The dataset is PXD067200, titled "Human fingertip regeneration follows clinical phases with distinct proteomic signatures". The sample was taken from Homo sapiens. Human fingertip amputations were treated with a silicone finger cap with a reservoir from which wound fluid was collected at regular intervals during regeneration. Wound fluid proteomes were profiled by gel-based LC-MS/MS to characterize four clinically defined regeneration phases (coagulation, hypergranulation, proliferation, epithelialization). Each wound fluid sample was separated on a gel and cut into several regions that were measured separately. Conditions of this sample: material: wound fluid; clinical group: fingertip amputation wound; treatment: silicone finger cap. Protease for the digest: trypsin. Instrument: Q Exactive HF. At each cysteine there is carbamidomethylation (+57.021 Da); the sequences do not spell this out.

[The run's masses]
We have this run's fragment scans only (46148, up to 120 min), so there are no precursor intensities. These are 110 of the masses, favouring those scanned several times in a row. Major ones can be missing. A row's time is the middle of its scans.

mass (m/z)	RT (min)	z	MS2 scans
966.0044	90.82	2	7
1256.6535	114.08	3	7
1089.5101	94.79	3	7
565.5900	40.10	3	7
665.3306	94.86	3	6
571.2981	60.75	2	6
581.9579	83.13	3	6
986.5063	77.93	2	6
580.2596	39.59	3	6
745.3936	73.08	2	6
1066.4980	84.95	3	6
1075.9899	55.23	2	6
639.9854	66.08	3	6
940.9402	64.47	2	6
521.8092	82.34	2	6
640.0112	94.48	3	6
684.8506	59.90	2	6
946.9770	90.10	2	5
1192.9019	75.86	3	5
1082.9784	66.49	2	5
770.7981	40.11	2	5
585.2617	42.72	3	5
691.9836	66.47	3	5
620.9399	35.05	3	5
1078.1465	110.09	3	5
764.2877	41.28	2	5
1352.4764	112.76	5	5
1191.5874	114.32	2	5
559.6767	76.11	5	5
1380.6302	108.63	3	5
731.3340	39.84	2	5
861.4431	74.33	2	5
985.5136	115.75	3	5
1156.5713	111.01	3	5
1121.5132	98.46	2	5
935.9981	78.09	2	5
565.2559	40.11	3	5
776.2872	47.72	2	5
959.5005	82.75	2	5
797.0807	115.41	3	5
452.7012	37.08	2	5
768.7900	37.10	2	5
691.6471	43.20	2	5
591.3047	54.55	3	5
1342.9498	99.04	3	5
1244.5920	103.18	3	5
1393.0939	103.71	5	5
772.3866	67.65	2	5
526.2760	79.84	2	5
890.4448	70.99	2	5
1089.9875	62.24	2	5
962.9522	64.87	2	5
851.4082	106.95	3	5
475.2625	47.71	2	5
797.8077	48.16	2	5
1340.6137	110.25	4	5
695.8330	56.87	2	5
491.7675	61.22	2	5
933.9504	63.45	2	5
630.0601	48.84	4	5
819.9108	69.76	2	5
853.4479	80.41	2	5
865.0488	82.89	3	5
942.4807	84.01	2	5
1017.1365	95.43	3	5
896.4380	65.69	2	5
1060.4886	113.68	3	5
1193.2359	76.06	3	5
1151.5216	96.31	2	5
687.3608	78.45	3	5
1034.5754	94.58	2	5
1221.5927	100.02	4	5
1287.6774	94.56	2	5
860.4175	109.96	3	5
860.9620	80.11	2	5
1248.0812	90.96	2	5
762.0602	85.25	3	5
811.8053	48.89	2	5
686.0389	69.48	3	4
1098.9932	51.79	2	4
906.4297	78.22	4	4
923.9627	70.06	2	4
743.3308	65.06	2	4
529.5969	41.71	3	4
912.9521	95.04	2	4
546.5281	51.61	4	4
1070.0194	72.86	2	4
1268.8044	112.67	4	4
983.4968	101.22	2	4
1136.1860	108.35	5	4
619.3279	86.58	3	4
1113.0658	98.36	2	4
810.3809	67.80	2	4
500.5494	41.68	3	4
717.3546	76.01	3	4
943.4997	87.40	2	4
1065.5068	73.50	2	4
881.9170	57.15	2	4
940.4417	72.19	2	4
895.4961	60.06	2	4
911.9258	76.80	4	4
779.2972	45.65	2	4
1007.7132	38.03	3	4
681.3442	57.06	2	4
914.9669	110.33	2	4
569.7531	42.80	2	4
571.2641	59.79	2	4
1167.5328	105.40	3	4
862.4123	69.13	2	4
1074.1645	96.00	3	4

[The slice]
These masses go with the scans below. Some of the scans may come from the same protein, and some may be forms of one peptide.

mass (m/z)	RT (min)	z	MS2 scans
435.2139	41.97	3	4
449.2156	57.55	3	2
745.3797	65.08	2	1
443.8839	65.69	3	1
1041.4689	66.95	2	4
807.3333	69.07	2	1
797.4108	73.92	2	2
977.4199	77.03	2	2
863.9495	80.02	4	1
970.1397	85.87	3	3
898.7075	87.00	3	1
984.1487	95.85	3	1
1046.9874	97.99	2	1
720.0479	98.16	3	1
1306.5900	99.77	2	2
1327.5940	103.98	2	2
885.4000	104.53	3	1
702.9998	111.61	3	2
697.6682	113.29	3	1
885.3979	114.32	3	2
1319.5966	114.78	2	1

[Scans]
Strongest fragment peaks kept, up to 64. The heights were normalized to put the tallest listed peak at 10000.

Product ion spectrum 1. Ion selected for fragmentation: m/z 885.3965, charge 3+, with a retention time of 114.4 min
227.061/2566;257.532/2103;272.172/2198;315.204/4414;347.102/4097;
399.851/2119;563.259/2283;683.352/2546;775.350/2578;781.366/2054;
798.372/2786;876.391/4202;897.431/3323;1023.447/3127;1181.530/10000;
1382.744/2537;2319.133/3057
Candidates:
#1 (ac)-LLNNWDVCADMVGTFTDTEDPAK [0.35]
From: Retinol-binding protein 4 (RBP4, P02753), if the peptide is right
Identified fragments: y11 1181.53 | y3 315.20 | y8 876.39 | int. CAD 347.10 | b7 897.43 | y9 1023.45 | b6 798.37 | y7 775.35 | b5 683.35 | b6-17 781.37

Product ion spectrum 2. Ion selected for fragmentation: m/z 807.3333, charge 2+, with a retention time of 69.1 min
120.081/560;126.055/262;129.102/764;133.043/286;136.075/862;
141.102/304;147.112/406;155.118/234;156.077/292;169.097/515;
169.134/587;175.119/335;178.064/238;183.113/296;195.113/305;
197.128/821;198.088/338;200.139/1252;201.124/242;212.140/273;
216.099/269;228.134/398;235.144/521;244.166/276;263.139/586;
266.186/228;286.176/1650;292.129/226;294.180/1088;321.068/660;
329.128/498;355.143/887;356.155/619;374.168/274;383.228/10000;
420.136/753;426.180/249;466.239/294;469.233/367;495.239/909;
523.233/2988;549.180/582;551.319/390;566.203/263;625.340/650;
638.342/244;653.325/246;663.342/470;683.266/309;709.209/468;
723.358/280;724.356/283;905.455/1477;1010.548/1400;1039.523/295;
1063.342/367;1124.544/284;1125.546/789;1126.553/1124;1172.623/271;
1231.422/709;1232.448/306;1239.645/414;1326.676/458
Candidates:
#1 CCVECPPCPAPPVA [0.99]
From: Immunoglobulin heavy constant gamma 2 (IGHG2, P01859)
Identified fragments: y4 383.23 | int. PPCPA 523.23 | y3 286.18 | y9 905.46 | int. PPV 294.18 | int. CPP 355.14 | b3 420.14 | b2 321.07 | b4 549.18 | int. CPA 329.13 | b5 709.21 | y6 551.32 | b8 1063.34 | a1 133.04 | int. PCPA 426.18

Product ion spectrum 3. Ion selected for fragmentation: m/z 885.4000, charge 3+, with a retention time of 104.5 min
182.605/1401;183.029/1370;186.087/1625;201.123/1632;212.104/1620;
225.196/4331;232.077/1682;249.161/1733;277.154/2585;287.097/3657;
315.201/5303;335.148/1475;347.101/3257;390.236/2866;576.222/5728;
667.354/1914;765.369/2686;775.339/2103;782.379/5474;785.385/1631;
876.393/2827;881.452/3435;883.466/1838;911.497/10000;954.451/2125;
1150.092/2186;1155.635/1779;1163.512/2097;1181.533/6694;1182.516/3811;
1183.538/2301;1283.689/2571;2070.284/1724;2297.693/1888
Candidates:
#1 (+26)-LLNNWDVCADM(ox)VGTFTDTEDPAK [0.40]
From: Retinol-binding protein 4 (RBP4, P02753), if the peptide is right
Identified fragments: y11 1181.53 | b6 782.38 | y3 315.20 | a2 225.20 | b7 881.45 | int. CAD 347.10 | y8 876.39 | y7 775.34 | y11-18 1163.51 | b5 667.35 | y2-17 201.12

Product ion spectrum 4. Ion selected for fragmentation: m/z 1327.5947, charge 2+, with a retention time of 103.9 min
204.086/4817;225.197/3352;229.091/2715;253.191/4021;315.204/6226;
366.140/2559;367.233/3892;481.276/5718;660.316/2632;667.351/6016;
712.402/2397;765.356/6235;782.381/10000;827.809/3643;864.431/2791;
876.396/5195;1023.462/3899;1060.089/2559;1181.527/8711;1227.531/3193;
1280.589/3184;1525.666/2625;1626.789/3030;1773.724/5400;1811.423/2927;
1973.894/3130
Candidates:
#1 (+26)-LLNNWDVCADM(ox)VGTFTDTEDPAK [0.90]
From: Retinol-binding protein 4 (RBP4, P02753)
Identified fragments: b6 782.38 | y11 1181.53 | b6-17 765.36 | y3 315.20 | b5 667.35 | b4 481.28 | y16 1773.72 | y8 876.40 | b2 253.19 | y9 1023.46 | b3 367.23 | a2 225.20 | b10 1227.53 | y12 1280.59 | b7-17 864.43 | int. NN 229.09 | y6 660.32

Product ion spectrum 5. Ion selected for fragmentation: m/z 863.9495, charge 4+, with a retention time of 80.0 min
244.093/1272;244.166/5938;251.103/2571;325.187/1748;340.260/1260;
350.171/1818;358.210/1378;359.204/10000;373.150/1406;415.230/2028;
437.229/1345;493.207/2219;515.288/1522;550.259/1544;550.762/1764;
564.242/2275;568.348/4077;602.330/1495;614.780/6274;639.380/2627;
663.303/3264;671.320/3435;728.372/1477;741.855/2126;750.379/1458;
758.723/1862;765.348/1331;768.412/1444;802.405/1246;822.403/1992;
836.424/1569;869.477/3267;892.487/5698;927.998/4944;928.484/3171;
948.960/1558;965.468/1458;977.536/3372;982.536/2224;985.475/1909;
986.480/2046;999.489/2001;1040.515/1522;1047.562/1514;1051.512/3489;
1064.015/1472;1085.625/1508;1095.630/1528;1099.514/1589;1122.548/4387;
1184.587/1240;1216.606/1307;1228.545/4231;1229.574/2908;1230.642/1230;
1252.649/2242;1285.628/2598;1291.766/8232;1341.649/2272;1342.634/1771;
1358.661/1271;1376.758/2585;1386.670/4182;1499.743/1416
Candidates:
#1 IWHHTFYNELRVAPEEHPTLLTEAPLNPK [0.90]
From: Actin, alpha skeletal muscle (ACTA1, P68133) (or a close relative)
Identified fragments: b9^2+ 614.78 | y2 244.17 | b9 1228.55 | y5 568.35 | b10^2+ 671.32 | y8 869.48 | y6 639.38 | b10 1341.65 | int. PEEH 493.21 | b7 iso1 986.48 | b6 822.40 | b7 985.48 | b8^2+ iso1 550.76 | int. PLN 325.19 | b8 1099.51 | y15-17^2+ 836.42 | b8^2+ 550.26 | y10 1095.63 | y19-18^2+ 1047.56 | y7 768.41 | y3 358.21 | b3 437.23

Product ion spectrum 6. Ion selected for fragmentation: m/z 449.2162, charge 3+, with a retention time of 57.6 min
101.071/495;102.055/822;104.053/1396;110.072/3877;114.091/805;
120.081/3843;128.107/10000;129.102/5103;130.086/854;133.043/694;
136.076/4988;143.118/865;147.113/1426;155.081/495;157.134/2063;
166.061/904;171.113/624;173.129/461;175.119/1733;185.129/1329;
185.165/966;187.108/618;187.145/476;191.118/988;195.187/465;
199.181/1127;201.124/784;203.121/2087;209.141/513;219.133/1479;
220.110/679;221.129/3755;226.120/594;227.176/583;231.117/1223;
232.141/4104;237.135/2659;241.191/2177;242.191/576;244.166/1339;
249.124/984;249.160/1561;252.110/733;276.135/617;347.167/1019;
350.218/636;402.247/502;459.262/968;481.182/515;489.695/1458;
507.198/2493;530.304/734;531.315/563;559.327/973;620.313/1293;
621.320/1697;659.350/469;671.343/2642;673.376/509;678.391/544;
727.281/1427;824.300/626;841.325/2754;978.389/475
Candidates:
#1 (ac)-LIVHNGYCDGR [0.55]
From: Retinol-binding protein 4 (RBP4, P02753), if the peptide is right
Identified fragments: a1 128.11 | immonium Y 136.08 | y2 232.14 | immonium H 110.07 | y7 841.33 | y4 507.20 | a2 241.19 | y1 175.12 | y8^2+ 489.70 | y6 727.28 | y3 347.17 | immonium C(cam) 133.04 | int. IVH 350.22 | y7-17 824.30 | y8-17^2+ 481.18 | y8 978.39 | b6-17 659.35

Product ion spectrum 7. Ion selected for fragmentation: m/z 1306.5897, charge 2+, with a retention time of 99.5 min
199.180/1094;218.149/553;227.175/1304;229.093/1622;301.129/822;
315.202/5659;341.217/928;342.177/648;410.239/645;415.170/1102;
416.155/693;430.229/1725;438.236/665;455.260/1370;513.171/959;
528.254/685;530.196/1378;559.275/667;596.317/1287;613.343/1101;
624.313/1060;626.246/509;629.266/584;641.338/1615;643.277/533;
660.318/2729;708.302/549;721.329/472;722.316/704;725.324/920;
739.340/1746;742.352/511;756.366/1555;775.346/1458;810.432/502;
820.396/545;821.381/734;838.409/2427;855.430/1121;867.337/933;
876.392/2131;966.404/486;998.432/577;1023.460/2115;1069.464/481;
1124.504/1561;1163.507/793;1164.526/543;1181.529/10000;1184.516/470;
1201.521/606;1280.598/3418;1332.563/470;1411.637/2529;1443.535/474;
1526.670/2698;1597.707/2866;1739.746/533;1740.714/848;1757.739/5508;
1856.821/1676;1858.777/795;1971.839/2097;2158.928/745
Compared with scan 4, this peptide measures about 42.01 Da lighter. Shared peaks include that scan's y3, y6, y8, y9, y11 and y12.
Candidates:
#1 LLNNWDVCADMVGTFTDTEDPAK [0.99]
From: Retinol-binding protein 4 (RBP4, P02753)
Identified fragments: y11 1181.53 | y3 315.20 | y16 1757.74 | y12 1280.60 | y15 1597.71 | y6 660.32 | y14 1526.67 | y13 1411.64 | b7-17 838.41 | y8 876.39 | y9 1023.46 | y18 1971.84 | b6-17 739.34 | y4 430.23 | int. NN 229.09 | b5 641.34 | y10 1124.50 | b6 756.37 | y7 775.35 | int. NNWD 530.20 | b4 455.26 | b2 227.18 | b7 855.43 | int. NNW 415.17 | a5 613.34 | a2 199.18 | b5-17 624.31 | b3 341.22 | y16-17 1740.71 | int. NW 301.13 | int. NWD 416.16 | int. LNNW 528.25 | y5 559.28 | b4-17 438.24 | int. LNN 342.18 | b10 1201.52 | b8-17 998.43 | y2 218.15 | b9-17 1069.46 | b11 1332.56

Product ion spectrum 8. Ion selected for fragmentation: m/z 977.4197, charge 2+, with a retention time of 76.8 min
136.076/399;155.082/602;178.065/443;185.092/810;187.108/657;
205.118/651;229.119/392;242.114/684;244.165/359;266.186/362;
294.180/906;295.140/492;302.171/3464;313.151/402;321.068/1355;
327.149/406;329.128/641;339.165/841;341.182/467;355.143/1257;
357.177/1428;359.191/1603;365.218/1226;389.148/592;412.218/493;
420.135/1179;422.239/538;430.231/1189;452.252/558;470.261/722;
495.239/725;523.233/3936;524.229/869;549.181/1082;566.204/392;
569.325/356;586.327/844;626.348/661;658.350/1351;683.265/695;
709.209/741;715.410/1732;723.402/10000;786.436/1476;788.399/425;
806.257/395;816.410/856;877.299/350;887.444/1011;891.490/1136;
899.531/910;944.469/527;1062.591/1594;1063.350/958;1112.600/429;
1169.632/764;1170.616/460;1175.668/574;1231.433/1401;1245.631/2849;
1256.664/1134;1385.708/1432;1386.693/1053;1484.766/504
Against scan 2, the neutral mass is about 340.17 Da heavier. Recurring here: scan 2's b2, b3, b4, b5 and b8. Shifted by that mass: scan 2's y3 to 626.35 (y7 here), y4 to 723.40 (y8 here), y6 to 891.49 (y10 here), y9 to 1245.63 (y13 here).
Candidates:
#1 CCVECPPCPAPPVAGPSV [0.99]
From: Immunoglobulin heavy constant gamma 2 (IGHG2, P01859)
Identified fragments: y8 723.40 | int. PPCPA 523.23 | y3 302.17 | y13 1245.63 | y4 359.19 | b10 1231.43 | b2 321.07 | int. CPP 355.14 | int. APPV 365.22 | y5 430.23 | b3 420.14 | y10 891.49 | b4 549.18 | b8 1063.35 | int. PPV 294.18 | int. PS 185.09 | b5 709.21 | int. GPS 242.11 | y7 626.35 | y2-18 187.11 | y2 205.12 | int. CPA 329.13 | int. GP 155.08 | int. CVE 389.15 | int. PPVAG 422.24 | y5-18 412.22 | y4-18 341.18 | int. AGPS 313.15 | b6 806.26 | int. VE 229.12

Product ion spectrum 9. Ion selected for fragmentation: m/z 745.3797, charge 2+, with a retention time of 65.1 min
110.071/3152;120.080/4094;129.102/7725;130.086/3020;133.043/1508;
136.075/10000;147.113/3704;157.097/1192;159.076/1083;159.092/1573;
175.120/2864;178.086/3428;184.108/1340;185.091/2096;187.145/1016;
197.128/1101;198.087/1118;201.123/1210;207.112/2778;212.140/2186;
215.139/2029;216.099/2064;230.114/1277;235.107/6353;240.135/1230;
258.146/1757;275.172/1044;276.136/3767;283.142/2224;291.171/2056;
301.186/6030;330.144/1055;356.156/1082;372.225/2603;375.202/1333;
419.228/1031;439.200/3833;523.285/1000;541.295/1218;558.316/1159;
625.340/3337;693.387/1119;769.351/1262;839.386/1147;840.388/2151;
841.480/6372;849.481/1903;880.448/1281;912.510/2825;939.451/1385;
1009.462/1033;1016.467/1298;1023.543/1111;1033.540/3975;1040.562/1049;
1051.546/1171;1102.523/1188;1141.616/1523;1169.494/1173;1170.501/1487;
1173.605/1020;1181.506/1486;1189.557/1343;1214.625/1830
Candidates:
#1 M(ox)KYW(ox)GVASFLQK [0.90]
From: Retinol-binding protein 4 (RBP4, P02753)
Identified fragments: immonium Y 136.08 | y1-18 129.10 | immonium F 120.08 | y9-18 1033.54 | b3 439.20 | b2 276.14 | y1 147.11 | y1-17 130.09 | b2-64 212.14 | y8 849.48 | y10 1214.63 | y2-17 258.15 | immonium W 159.09 | b3-64 375.20 | b9 1102.52 | y9 1051.55 | y6 693.39 | y2 275.17 | int. ASFL 419.23

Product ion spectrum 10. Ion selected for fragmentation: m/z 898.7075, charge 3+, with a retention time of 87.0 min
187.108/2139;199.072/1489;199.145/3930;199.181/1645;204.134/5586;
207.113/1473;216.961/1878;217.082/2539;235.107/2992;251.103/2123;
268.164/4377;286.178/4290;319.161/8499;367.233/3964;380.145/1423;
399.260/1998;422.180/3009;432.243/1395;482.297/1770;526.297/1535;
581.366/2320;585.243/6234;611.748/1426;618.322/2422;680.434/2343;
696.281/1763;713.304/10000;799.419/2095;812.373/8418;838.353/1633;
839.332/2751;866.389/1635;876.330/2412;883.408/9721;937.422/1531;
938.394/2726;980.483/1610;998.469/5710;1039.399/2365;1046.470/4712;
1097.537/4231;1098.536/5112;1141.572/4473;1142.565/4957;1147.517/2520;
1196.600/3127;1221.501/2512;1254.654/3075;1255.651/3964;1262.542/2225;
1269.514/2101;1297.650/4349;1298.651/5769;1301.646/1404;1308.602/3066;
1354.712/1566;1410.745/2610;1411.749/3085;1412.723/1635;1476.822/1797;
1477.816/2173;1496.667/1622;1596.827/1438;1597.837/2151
Candidates:
#1 GN(deam)DDHWIVDTDYDTYAVQYSCR [0.90]
From: Retinol-binding protein 4 (RBP4, P02753)
Identified fragments: y5 713.30 | y7 883.41 | y6 812.37 | y4 585.24 | y8 1046.47 | y3 422.18 | b7 839.33 | b8 938.39 | y9 1147.52 | y10 1262.54 | y5-17 696.28 | y7-17 866.39 | int. TDY 380.15

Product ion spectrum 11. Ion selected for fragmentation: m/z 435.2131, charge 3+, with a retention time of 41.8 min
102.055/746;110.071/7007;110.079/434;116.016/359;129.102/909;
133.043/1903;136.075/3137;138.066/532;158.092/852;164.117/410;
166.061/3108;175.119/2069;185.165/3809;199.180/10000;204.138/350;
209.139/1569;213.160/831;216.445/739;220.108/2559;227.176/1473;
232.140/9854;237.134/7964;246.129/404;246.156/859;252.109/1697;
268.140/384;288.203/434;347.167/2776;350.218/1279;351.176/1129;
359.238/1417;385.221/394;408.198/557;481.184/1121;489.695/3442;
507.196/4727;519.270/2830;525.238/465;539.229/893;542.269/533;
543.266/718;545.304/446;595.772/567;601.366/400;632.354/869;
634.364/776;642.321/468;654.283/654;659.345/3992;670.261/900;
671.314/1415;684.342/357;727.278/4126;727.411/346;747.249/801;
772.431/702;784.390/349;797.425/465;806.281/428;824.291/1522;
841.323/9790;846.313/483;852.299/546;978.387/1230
Candidates:
#1 LIVHNGYCDGR [0.99]
From: Retinol-binding protein 4 (RBP4, P02753)
Identified fragments: a2 199.18 | y2 232.14 | y7 841.32 | int. VH 237.13 | immonium H 110.07 | y4 507.20 | y6 727.28 | int. IV-28 185.17 | y8^2+ 489.70 | immonium Y 136.08 | y3 347.17 | y1 175.12 | immonium C(cam) 133.04 | int. HN 252.11 | int. VH-28 209.14 | y7-17 824.29 | b2 227.18 | int. IVH 350.22 | y8 978.39 | int. VHN 351.18 | y8-17^2+ 481.18 | y5 670.26 | y9^2+ 539.23 | y1-17 158.09 | int. IV 213.16 | b6 634.36 | y10^2+ 595.77 | int. VHNG 408.20 | b7 797.43
Apparently also in the isolation window: QRQEELCLAR, charge 3, m/z 434.89; its peaks: y2 246.16 | y3 359.24 | y4 519.27 | b4 542.27 | y5 632.35 | b5 671.31 | b6 784.39

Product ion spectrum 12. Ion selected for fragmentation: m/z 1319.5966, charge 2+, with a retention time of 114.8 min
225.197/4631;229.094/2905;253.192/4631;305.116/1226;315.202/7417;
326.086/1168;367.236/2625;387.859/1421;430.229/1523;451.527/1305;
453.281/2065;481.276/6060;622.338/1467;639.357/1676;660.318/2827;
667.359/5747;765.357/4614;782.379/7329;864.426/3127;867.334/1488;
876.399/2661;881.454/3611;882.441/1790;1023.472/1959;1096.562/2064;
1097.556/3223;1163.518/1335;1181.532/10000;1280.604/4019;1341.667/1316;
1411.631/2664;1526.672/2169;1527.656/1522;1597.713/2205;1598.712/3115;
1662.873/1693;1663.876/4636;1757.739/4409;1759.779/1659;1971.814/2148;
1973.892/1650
Against scan 4, this peptide measures about 16.00 Da lighter. The peaks in common include scan 4's b5, b6, y3, y6, y8, y9, y11 and y12. Shifted by that mass: scan 4's y16 to 1757.74.
Candidates:
#1 (+26)-LLNNWDVCADMVGTFTDTEDPAK [0.90]
From: Retinol-binding protein 4 (RBP4, P02753)
Identified fragments: y11 1181.53 | y3 315.20 | b6 782.38 | b4 481.28 | b5 667.36 | a2 225.20 | b2 253.19 | b6-17 765.36 | y16 1757.74 | y12 1280.60 | b7 881.45 | b7-17 864.43 | b14-17 1598.71 | int. NN 229.09 | y6 660.32 | y13 1411.63 | y8 876.40 | b3 367.24 | y15 1597.71 | y14 1526.67 | y18 1971.81 | a4 453.28 | y9 1023.47 | y4 430.23 | y11-18 1163.52

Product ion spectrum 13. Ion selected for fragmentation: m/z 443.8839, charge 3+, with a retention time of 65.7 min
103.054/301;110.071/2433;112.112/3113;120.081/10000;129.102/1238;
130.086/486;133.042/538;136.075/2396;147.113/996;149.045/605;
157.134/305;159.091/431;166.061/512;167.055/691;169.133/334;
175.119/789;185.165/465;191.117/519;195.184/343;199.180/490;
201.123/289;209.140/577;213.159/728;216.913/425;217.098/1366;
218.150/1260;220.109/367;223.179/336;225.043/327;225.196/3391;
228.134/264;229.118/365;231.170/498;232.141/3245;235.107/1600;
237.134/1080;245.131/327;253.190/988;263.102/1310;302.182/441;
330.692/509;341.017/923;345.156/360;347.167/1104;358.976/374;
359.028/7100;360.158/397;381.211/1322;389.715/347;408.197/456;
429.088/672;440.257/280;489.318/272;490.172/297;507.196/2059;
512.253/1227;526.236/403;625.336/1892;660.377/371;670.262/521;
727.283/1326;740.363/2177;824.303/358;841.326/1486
Relative to scan 11, the neutral mass is about 26.01 Da heavier. Recurring here: scan 11's y1, y2, y3, y4, y5, y6 and y7. Moved by the same mass: that scan's b2 to 253.19, b6 to 660.38.
Candidates:
#1 (+26)-LIVHNGYCDGR [0.85]
From: Retinol-binding protein 4 (RBP4, P02753)
Identified fragments: a2 225.20 | y2 232.14 | a1 112.11 | immonium H 110.07 | immonium Y 136.08 | y4 507.20 | y7 841.33 | y6 727.28 | y3 347.17 | b2 253.19 | y1 175.12 | immonium C(cam) 133.04 | y5 670.26 | b6^2+ 330.69 | int. VHNG 408.20 | b5^2+ 302.18 | b6 660.38 | y7-17 824.30 | y4-17 490.17 | b4 489.32

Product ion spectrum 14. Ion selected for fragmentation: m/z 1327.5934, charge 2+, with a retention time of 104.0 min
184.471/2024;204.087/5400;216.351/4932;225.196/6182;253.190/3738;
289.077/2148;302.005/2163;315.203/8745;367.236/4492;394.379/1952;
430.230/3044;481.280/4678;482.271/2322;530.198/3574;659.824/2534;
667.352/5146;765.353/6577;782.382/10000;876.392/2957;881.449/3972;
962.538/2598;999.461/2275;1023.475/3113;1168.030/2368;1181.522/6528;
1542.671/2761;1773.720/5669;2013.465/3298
The same precursor as scan 4 and at about the same time. Shared peaks include that scan's b4, b5, b6, y3, y8, y9, y11 and y16.
Candidates:
#1 (+26)-LLNNWDVCADM(ox)VGTFTDTEDPAK [0.90]
From: Retinol-binding protein 4 (RBP4, P02753)
Identified fragments: b6 782.38 | y3 315.20 | b6-17 765.35 | y11 1181.52 | a2 225.20 | y16 1773.72 | b5 667.35 | b4 481.28 | b3 367.24 | b7 881.45 | b2 253.19 | int. NNWD 530.20 | y9 1023.48 | y4 430.23 | y8 876.39 | y14 1542.67

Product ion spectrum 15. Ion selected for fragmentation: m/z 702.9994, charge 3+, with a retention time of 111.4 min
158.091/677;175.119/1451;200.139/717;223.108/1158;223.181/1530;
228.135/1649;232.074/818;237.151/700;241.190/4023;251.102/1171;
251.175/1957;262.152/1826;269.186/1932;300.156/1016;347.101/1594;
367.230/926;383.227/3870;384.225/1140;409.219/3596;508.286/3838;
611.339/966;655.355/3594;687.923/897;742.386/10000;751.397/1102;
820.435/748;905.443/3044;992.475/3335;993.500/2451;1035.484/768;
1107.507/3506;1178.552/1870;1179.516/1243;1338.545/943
Candidates:
#1 (ac)-LLNLDGTCADSYSFVFSR [0.85]
From: Retinol-binding protein 4 (RBP4, P02753)
Identified fragments: y6 742.39 | a2 241.19 | b3 383.23 | y4 508.29 | y3 409.22 | y5 655.36 | y9 1107.51 | y8 992.48 | y7 905.44 | b2-18 251.18 | b2 269.19 | y10 1178.55 | y2 262.15 | int. LN 228.14 | int. CAD 347.10 | y1 175.12 | int. SY 251.10 | int. SY-28 223.11 | b7-18 751.40 | b5 611.34 | int. CA 232.07 | int. LN-28 200.14 | y1-17 158.09

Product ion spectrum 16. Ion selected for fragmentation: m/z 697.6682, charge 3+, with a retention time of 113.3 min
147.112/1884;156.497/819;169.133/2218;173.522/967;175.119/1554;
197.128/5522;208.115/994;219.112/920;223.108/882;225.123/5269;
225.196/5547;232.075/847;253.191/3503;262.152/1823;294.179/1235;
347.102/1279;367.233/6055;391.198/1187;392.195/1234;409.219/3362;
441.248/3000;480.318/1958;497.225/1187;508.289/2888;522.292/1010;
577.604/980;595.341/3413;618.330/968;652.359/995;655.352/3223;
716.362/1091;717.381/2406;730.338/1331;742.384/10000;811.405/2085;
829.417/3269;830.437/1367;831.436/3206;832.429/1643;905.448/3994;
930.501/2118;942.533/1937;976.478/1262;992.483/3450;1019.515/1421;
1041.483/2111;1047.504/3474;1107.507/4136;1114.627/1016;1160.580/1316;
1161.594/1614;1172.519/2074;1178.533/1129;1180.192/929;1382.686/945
Against scan 15, this peptide measures about 15.99 Da lighter. Recurring here: scan 15's y3, y4, y5, y6, y7, y8, y9 and y10. Moved by the same mass: that scan's b2 to 253.19, b3 to 367.23, b5 to 595.34.
Candidates:
#1 (+26)-LLNLDGTCADSYSFVFSR [0.90]
From: Retinol-binding protein 4 (RBP4, P02753)
Identified fragments: y6 742.38 | b3 367.23 | a2 225.20 | y9 1107.51 | y7 905.45 | b2 253.19 | y8 992.48 | b5 595.34 | y3 409.22 | y5 655.35 | y4 508.29 | b4 480.32 | y2 262.15 | y1 175.12 | int. CAD 347.10 | y3-17 392.20 | y10 1178.53 | b6 652.36 | int. CA 232.08

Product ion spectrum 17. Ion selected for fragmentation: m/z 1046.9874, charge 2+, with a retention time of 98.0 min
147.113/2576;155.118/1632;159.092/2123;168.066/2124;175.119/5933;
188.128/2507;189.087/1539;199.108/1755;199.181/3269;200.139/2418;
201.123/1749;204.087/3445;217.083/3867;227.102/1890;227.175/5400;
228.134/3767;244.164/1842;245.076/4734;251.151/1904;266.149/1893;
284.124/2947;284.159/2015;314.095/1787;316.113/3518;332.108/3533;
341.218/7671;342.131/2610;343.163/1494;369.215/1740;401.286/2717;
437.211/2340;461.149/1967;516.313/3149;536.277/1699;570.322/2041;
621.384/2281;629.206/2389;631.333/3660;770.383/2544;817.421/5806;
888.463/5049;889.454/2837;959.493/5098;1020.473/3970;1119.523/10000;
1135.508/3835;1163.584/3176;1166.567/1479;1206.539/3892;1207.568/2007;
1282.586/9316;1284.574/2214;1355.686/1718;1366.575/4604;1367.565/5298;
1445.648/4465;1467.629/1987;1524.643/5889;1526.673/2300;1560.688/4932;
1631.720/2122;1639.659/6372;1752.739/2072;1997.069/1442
Candidates:
#1 LLNLDGTCADSYSFVFS(fo)R [0.85]
From: Retinol-binding protein 4 (RBP4, P02753)
Identified fragments: b3 341.22 | y14 1639.66 | y1 175.12 | y13 1524.64 | b2 227.18 | y11 1366.58 | y8 1020.47 | y10 1206.54 | y9 1135.51 | a2 199.18 | y6 770.38 | y3 437.21 | y15 1752.74 | y12 1467.63 | y4 536.28 | int. NLD 343.16

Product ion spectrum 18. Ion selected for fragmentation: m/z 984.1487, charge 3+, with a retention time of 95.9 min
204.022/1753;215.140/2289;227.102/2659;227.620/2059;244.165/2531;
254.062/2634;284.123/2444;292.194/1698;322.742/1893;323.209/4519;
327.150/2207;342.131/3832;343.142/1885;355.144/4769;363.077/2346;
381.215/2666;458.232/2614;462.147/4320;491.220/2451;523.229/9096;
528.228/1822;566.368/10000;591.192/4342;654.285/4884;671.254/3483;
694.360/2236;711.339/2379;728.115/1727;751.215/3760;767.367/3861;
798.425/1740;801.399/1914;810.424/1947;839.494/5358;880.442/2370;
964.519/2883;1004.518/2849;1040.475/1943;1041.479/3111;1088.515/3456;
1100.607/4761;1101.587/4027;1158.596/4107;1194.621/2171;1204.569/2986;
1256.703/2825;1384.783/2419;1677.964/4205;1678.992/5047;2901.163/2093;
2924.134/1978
Candidates:
#1 (ac)-CCVECPPCPAPPVAGPSVFLFPPKPK [0.40]
From: Immunoglobulin heavy constant gamma 2 (IGHG2, P01859), if the peptide is right
Identified fragments: y5 566.37 | y16^2+ 839.49 | int. CPP 355.14 | y21^2+ 1100.61 | int. PPK 323.21 | b4 591.19 | b3 462.15 | y16 1677.96 | b5 751.22 | y2 244.17 | y13 1384.78 | b2 363.08

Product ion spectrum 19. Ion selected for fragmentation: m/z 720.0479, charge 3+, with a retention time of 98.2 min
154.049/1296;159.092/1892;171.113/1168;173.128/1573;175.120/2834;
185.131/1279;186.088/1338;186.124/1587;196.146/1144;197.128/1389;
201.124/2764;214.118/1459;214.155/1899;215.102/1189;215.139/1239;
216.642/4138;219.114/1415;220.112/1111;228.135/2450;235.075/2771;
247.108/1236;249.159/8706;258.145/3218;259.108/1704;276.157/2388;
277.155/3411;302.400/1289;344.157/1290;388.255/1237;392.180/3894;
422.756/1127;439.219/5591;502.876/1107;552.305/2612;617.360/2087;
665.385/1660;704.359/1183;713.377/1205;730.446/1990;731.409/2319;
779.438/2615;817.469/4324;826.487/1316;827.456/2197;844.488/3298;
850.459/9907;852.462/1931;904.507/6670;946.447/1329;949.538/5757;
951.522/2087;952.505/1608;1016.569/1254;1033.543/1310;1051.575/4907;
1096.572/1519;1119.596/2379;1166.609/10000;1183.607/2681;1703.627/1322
Candidates:
#1 QIKPYTLMSM(ox)VANLLYEK [0.98]
From: Proteasome subunit beta type-3 (PSMB3, P49720)
Identified fragments: y7 850.46 | y8 949.54 | y3 439.22 | b7 844.49 | y2-18 258.15 | y10 1183.61 | y6 779.44 | y4 552.31 | y2 276.16 | b6 731.41 | b7-17 827.46 | a2 214.16 | y5 665.39 | y9 1096.57 | b7-18 826.49 | b7^2+ 422.76 | y3^2+ 220.11

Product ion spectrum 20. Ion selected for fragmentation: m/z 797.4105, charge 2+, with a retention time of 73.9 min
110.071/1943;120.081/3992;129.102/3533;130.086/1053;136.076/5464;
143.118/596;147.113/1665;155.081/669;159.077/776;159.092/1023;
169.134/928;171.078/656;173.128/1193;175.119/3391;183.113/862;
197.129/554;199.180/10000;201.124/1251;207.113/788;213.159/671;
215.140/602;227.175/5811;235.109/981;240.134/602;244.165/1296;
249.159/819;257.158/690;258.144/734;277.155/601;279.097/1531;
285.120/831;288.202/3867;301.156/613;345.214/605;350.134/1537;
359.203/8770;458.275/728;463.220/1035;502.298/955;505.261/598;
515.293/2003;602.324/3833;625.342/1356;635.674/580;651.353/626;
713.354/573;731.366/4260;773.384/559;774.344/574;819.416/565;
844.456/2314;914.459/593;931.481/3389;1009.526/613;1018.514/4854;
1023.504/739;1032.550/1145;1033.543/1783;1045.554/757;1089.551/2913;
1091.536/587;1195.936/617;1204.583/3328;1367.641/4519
Candidates:
#1 LIYDASSLESGVPSR [0.99]
From: Immunoglobulin kappa variable 1D-13 (IGKV1D-13, A0A0B4J2D9)
Identified fragments: a2 199.18 | y3 359.20 | b2 227.18 | immonium Y 136.08 | y10 1018.51 | y13 1367.64 | y7 731.37 | y6 602.32 | y1 175.12 | y9 931.48 | y12 1204.58 | y11 1089.55 | y8 844.46 | y5 515.29 | int. YDA 350.13 | int. YD 279.10 | int. SL 201.12 | int. SL-28 173.13 | int. IYDA 463.22 | int. VP-28 169.13 | int. SL-18 183.11 | int. IY-28 249.16 | int. AS 159.08 | y4 458.28 | int. IY 277.16 | b4 505.26 | y9-17 914.46 | y7-18 713.35 | int. VP 197.13

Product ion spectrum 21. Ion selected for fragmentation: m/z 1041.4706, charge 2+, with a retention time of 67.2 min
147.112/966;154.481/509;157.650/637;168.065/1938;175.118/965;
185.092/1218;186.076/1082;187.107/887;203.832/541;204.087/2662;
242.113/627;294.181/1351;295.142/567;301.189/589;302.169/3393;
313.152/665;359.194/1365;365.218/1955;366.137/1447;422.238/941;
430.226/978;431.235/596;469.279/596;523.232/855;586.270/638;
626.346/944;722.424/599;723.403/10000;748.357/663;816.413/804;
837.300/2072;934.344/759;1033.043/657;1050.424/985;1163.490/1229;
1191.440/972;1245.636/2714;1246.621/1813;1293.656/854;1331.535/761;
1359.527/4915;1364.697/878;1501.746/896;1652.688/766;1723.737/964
Against scan 8, the neutral mass is about 128.10 Da heavier. Shared peaks include that scan's y3, y4, y5, y7, y8 and y13. Shifted by that mass: scan 8's b5 to 837.30 (b6 here), b6 to 934.34 (b7 here), b8 to 1191.44 (b9 here), b10 to 1359.53 (b11 here).
Candidates:
#1 KCCVECPPCPAPPVAGPSV [0.90]
From: Immunoglobulin heavy constant gamma 2 (IGHG2, P01859)
Identified fragments: y8 723.40 | b11 1359.53 | y3 302.17 | y13 1245.64 | b6 837.30 | int. APPV 365.22 | y4 359.19 | int. PPV 294.18 | int. PS 185.09 | y5 430.23 | b9 1191.44 | b15 1723.74 | y7 626.35 | int. PPVAG 422.24 | y2-18 187.11 | int. PPCPA 523.23 | b14 1652.69 | a11 1331.54 | b7 934.34 | int. GPS 242.11

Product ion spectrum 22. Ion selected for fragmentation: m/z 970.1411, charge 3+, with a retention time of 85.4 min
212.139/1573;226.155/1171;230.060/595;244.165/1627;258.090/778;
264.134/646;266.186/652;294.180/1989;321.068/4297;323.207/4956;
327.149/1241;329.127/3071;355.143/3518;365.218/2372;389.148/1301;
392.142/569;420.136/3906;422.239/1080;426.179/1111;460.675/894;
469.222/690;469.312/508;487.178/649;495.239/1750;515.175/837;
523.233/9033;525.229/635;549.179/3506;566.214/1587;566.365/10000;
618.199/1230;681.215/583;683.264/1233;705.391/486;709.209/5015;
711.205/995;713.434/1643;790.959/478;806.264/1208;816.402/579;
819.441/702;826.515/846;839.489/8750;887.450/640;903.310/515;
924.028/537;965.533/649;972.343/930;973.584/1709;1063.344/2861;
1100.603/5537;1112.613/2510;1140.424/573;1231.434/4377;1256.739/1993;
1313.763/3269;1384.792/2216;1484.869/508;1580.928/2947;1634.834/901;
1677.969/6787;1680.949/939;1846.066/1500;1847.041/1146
Compared with scan 8, the neutral mass is about 954.58 Da heavier. Recurring here: scan 8's b2, b3, b4, b5, b6, b8 and b10. Moved by the same mass: scan 8's y3 to 1256.74 (y11 here), y4 to 1313.76 (y12 here), y5 to 1384.79 (y13 here), y7 to 1580.93 (y15 here), y8 to 1677.97 (y16 here).
Candidates:
#1 CCVECPPCPAPPVAGPSVFLFPPKPK [0.99]
From: Immunoglobulin heavy constant gamma 2 (IGHG2, P01859)
Identified fragments: y5 566.37 | int. PPCPA 523.23 | y16^2+ 839.49 | y16 1677.97 | y21^2+ 1100.60 | b5 709.21 | int. PPK 323.21 | b10 1231.43 | b2 321.07 | b3 420.14 | int. CPP 355.14 | b4 549.18 | y12 1313.76 | int. CPA 329.13 | y15 1580.93 | b8 1063.34 | int. APPV 365.22 | y13 1384.79 | y11 1256.74 | int. PPV 294.18 | y8 973.58 | y6 713.43 | y2 244.17 | y18 1846.07 | int. CVE 389.15 | b6 806.26 | y2-18 226.16 | int. PCPA 426.18 | int. PPVAG 422.24 | y7 826.52 | int. CPPC 515.18 | int. CP 258.09 | a5 681.22 | a3 392.14 | b7 903.31 | y4 469.31 | y15^2+ 790.96

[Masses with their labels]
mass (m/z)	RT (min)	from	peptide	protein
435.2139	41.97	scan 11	LIVHNGYCDGR	RBP4
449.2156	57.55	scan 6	(ac)-LIVHNGYCDGR (uncertain)	RBP4, if the peptide is right
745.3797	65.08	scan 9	M(ox)KYW(ox)GVASFLQK	RBP4
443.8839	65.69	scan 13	(+26)-LIVHNGYCDGR	RBP4
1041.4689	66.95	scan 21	KCCVECPPCPAPPVAGPSV	IGHG2
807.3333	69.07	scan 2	CCVECPPCPAPPVA	IGHG2
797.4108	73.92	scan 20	LIYDASSLESGVPSR	IGKV1D-13
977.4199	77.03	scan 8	CCVECPPCPAPPVAGPSV	IGHG2
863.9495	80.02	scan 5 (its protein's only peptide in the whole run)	IWHHTFYNELRVAPEEHPTLLTEAPLNPK	ACTA1 (or a close relative) (rests on one peptide)
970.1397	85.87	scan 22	CCVECPPCPAPPVAGPSVFLFPPKPK	IGHG2
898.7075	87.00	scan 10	GN(deam)DDHWIVDTDYDTYAVQYSCR	RBP4
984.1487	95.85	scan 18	(ac)-CCVECPPCPAPPVAGPSVFLFPPKPK (only a guess)	IGHG2, if the peptide is right
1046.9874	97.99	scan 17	LLNLDGTCADSYSFVFS(fo)R	RBP4
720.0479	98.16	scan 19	QIKPYTLMSM(ox)VANLLYEK	PSMB3
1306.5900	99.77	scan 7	LLNNWDVCADMVGTFTDTEDPAK	RBP4
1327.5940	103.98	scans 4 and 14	(+26)-LLNNWDVCADM(ox)VGTFTDTEDPAK	RBP4
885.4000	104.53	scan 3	(+26)-LLNNWDVCADM(ox)VGTFTDTEDPAK (only a guess)	RBP4, if the peptide is right
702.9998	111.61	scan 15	(ac)-LLNLDGTCADSYSFVFSR	RBP4
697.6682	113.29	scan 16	(+26)-LLNLDGTCADSYSFVFSR	RBP4
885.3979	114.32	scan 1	(ac)-LLNNWDVCADMVGTFTDTEDPAK (only a guess)	RBP4, if the peptide is right
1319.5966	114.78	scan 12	(+26)-LLNNWDVCADMVGTFTDTEDPAK	RBP4

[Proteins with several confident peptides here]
- Scans 2, 8, 21 and 22: 4 peptides of Immunoglobulin heavy constant gamma 2 (IGHG2, P01859). These scans cover residues 101-127 of its 395 residues. Scan 18 may belong here too.
- Scans 4, 7, 9, 10, 11, 12, 13, 14, 15, 16 and 17: 5 peptides of Retinol-binding protein 4 (RBP4, P02753). These scans cover residues 81-103, 106-157 and 185-195 of its 201 residues. Scans 1, 3 and 6 may belong here too.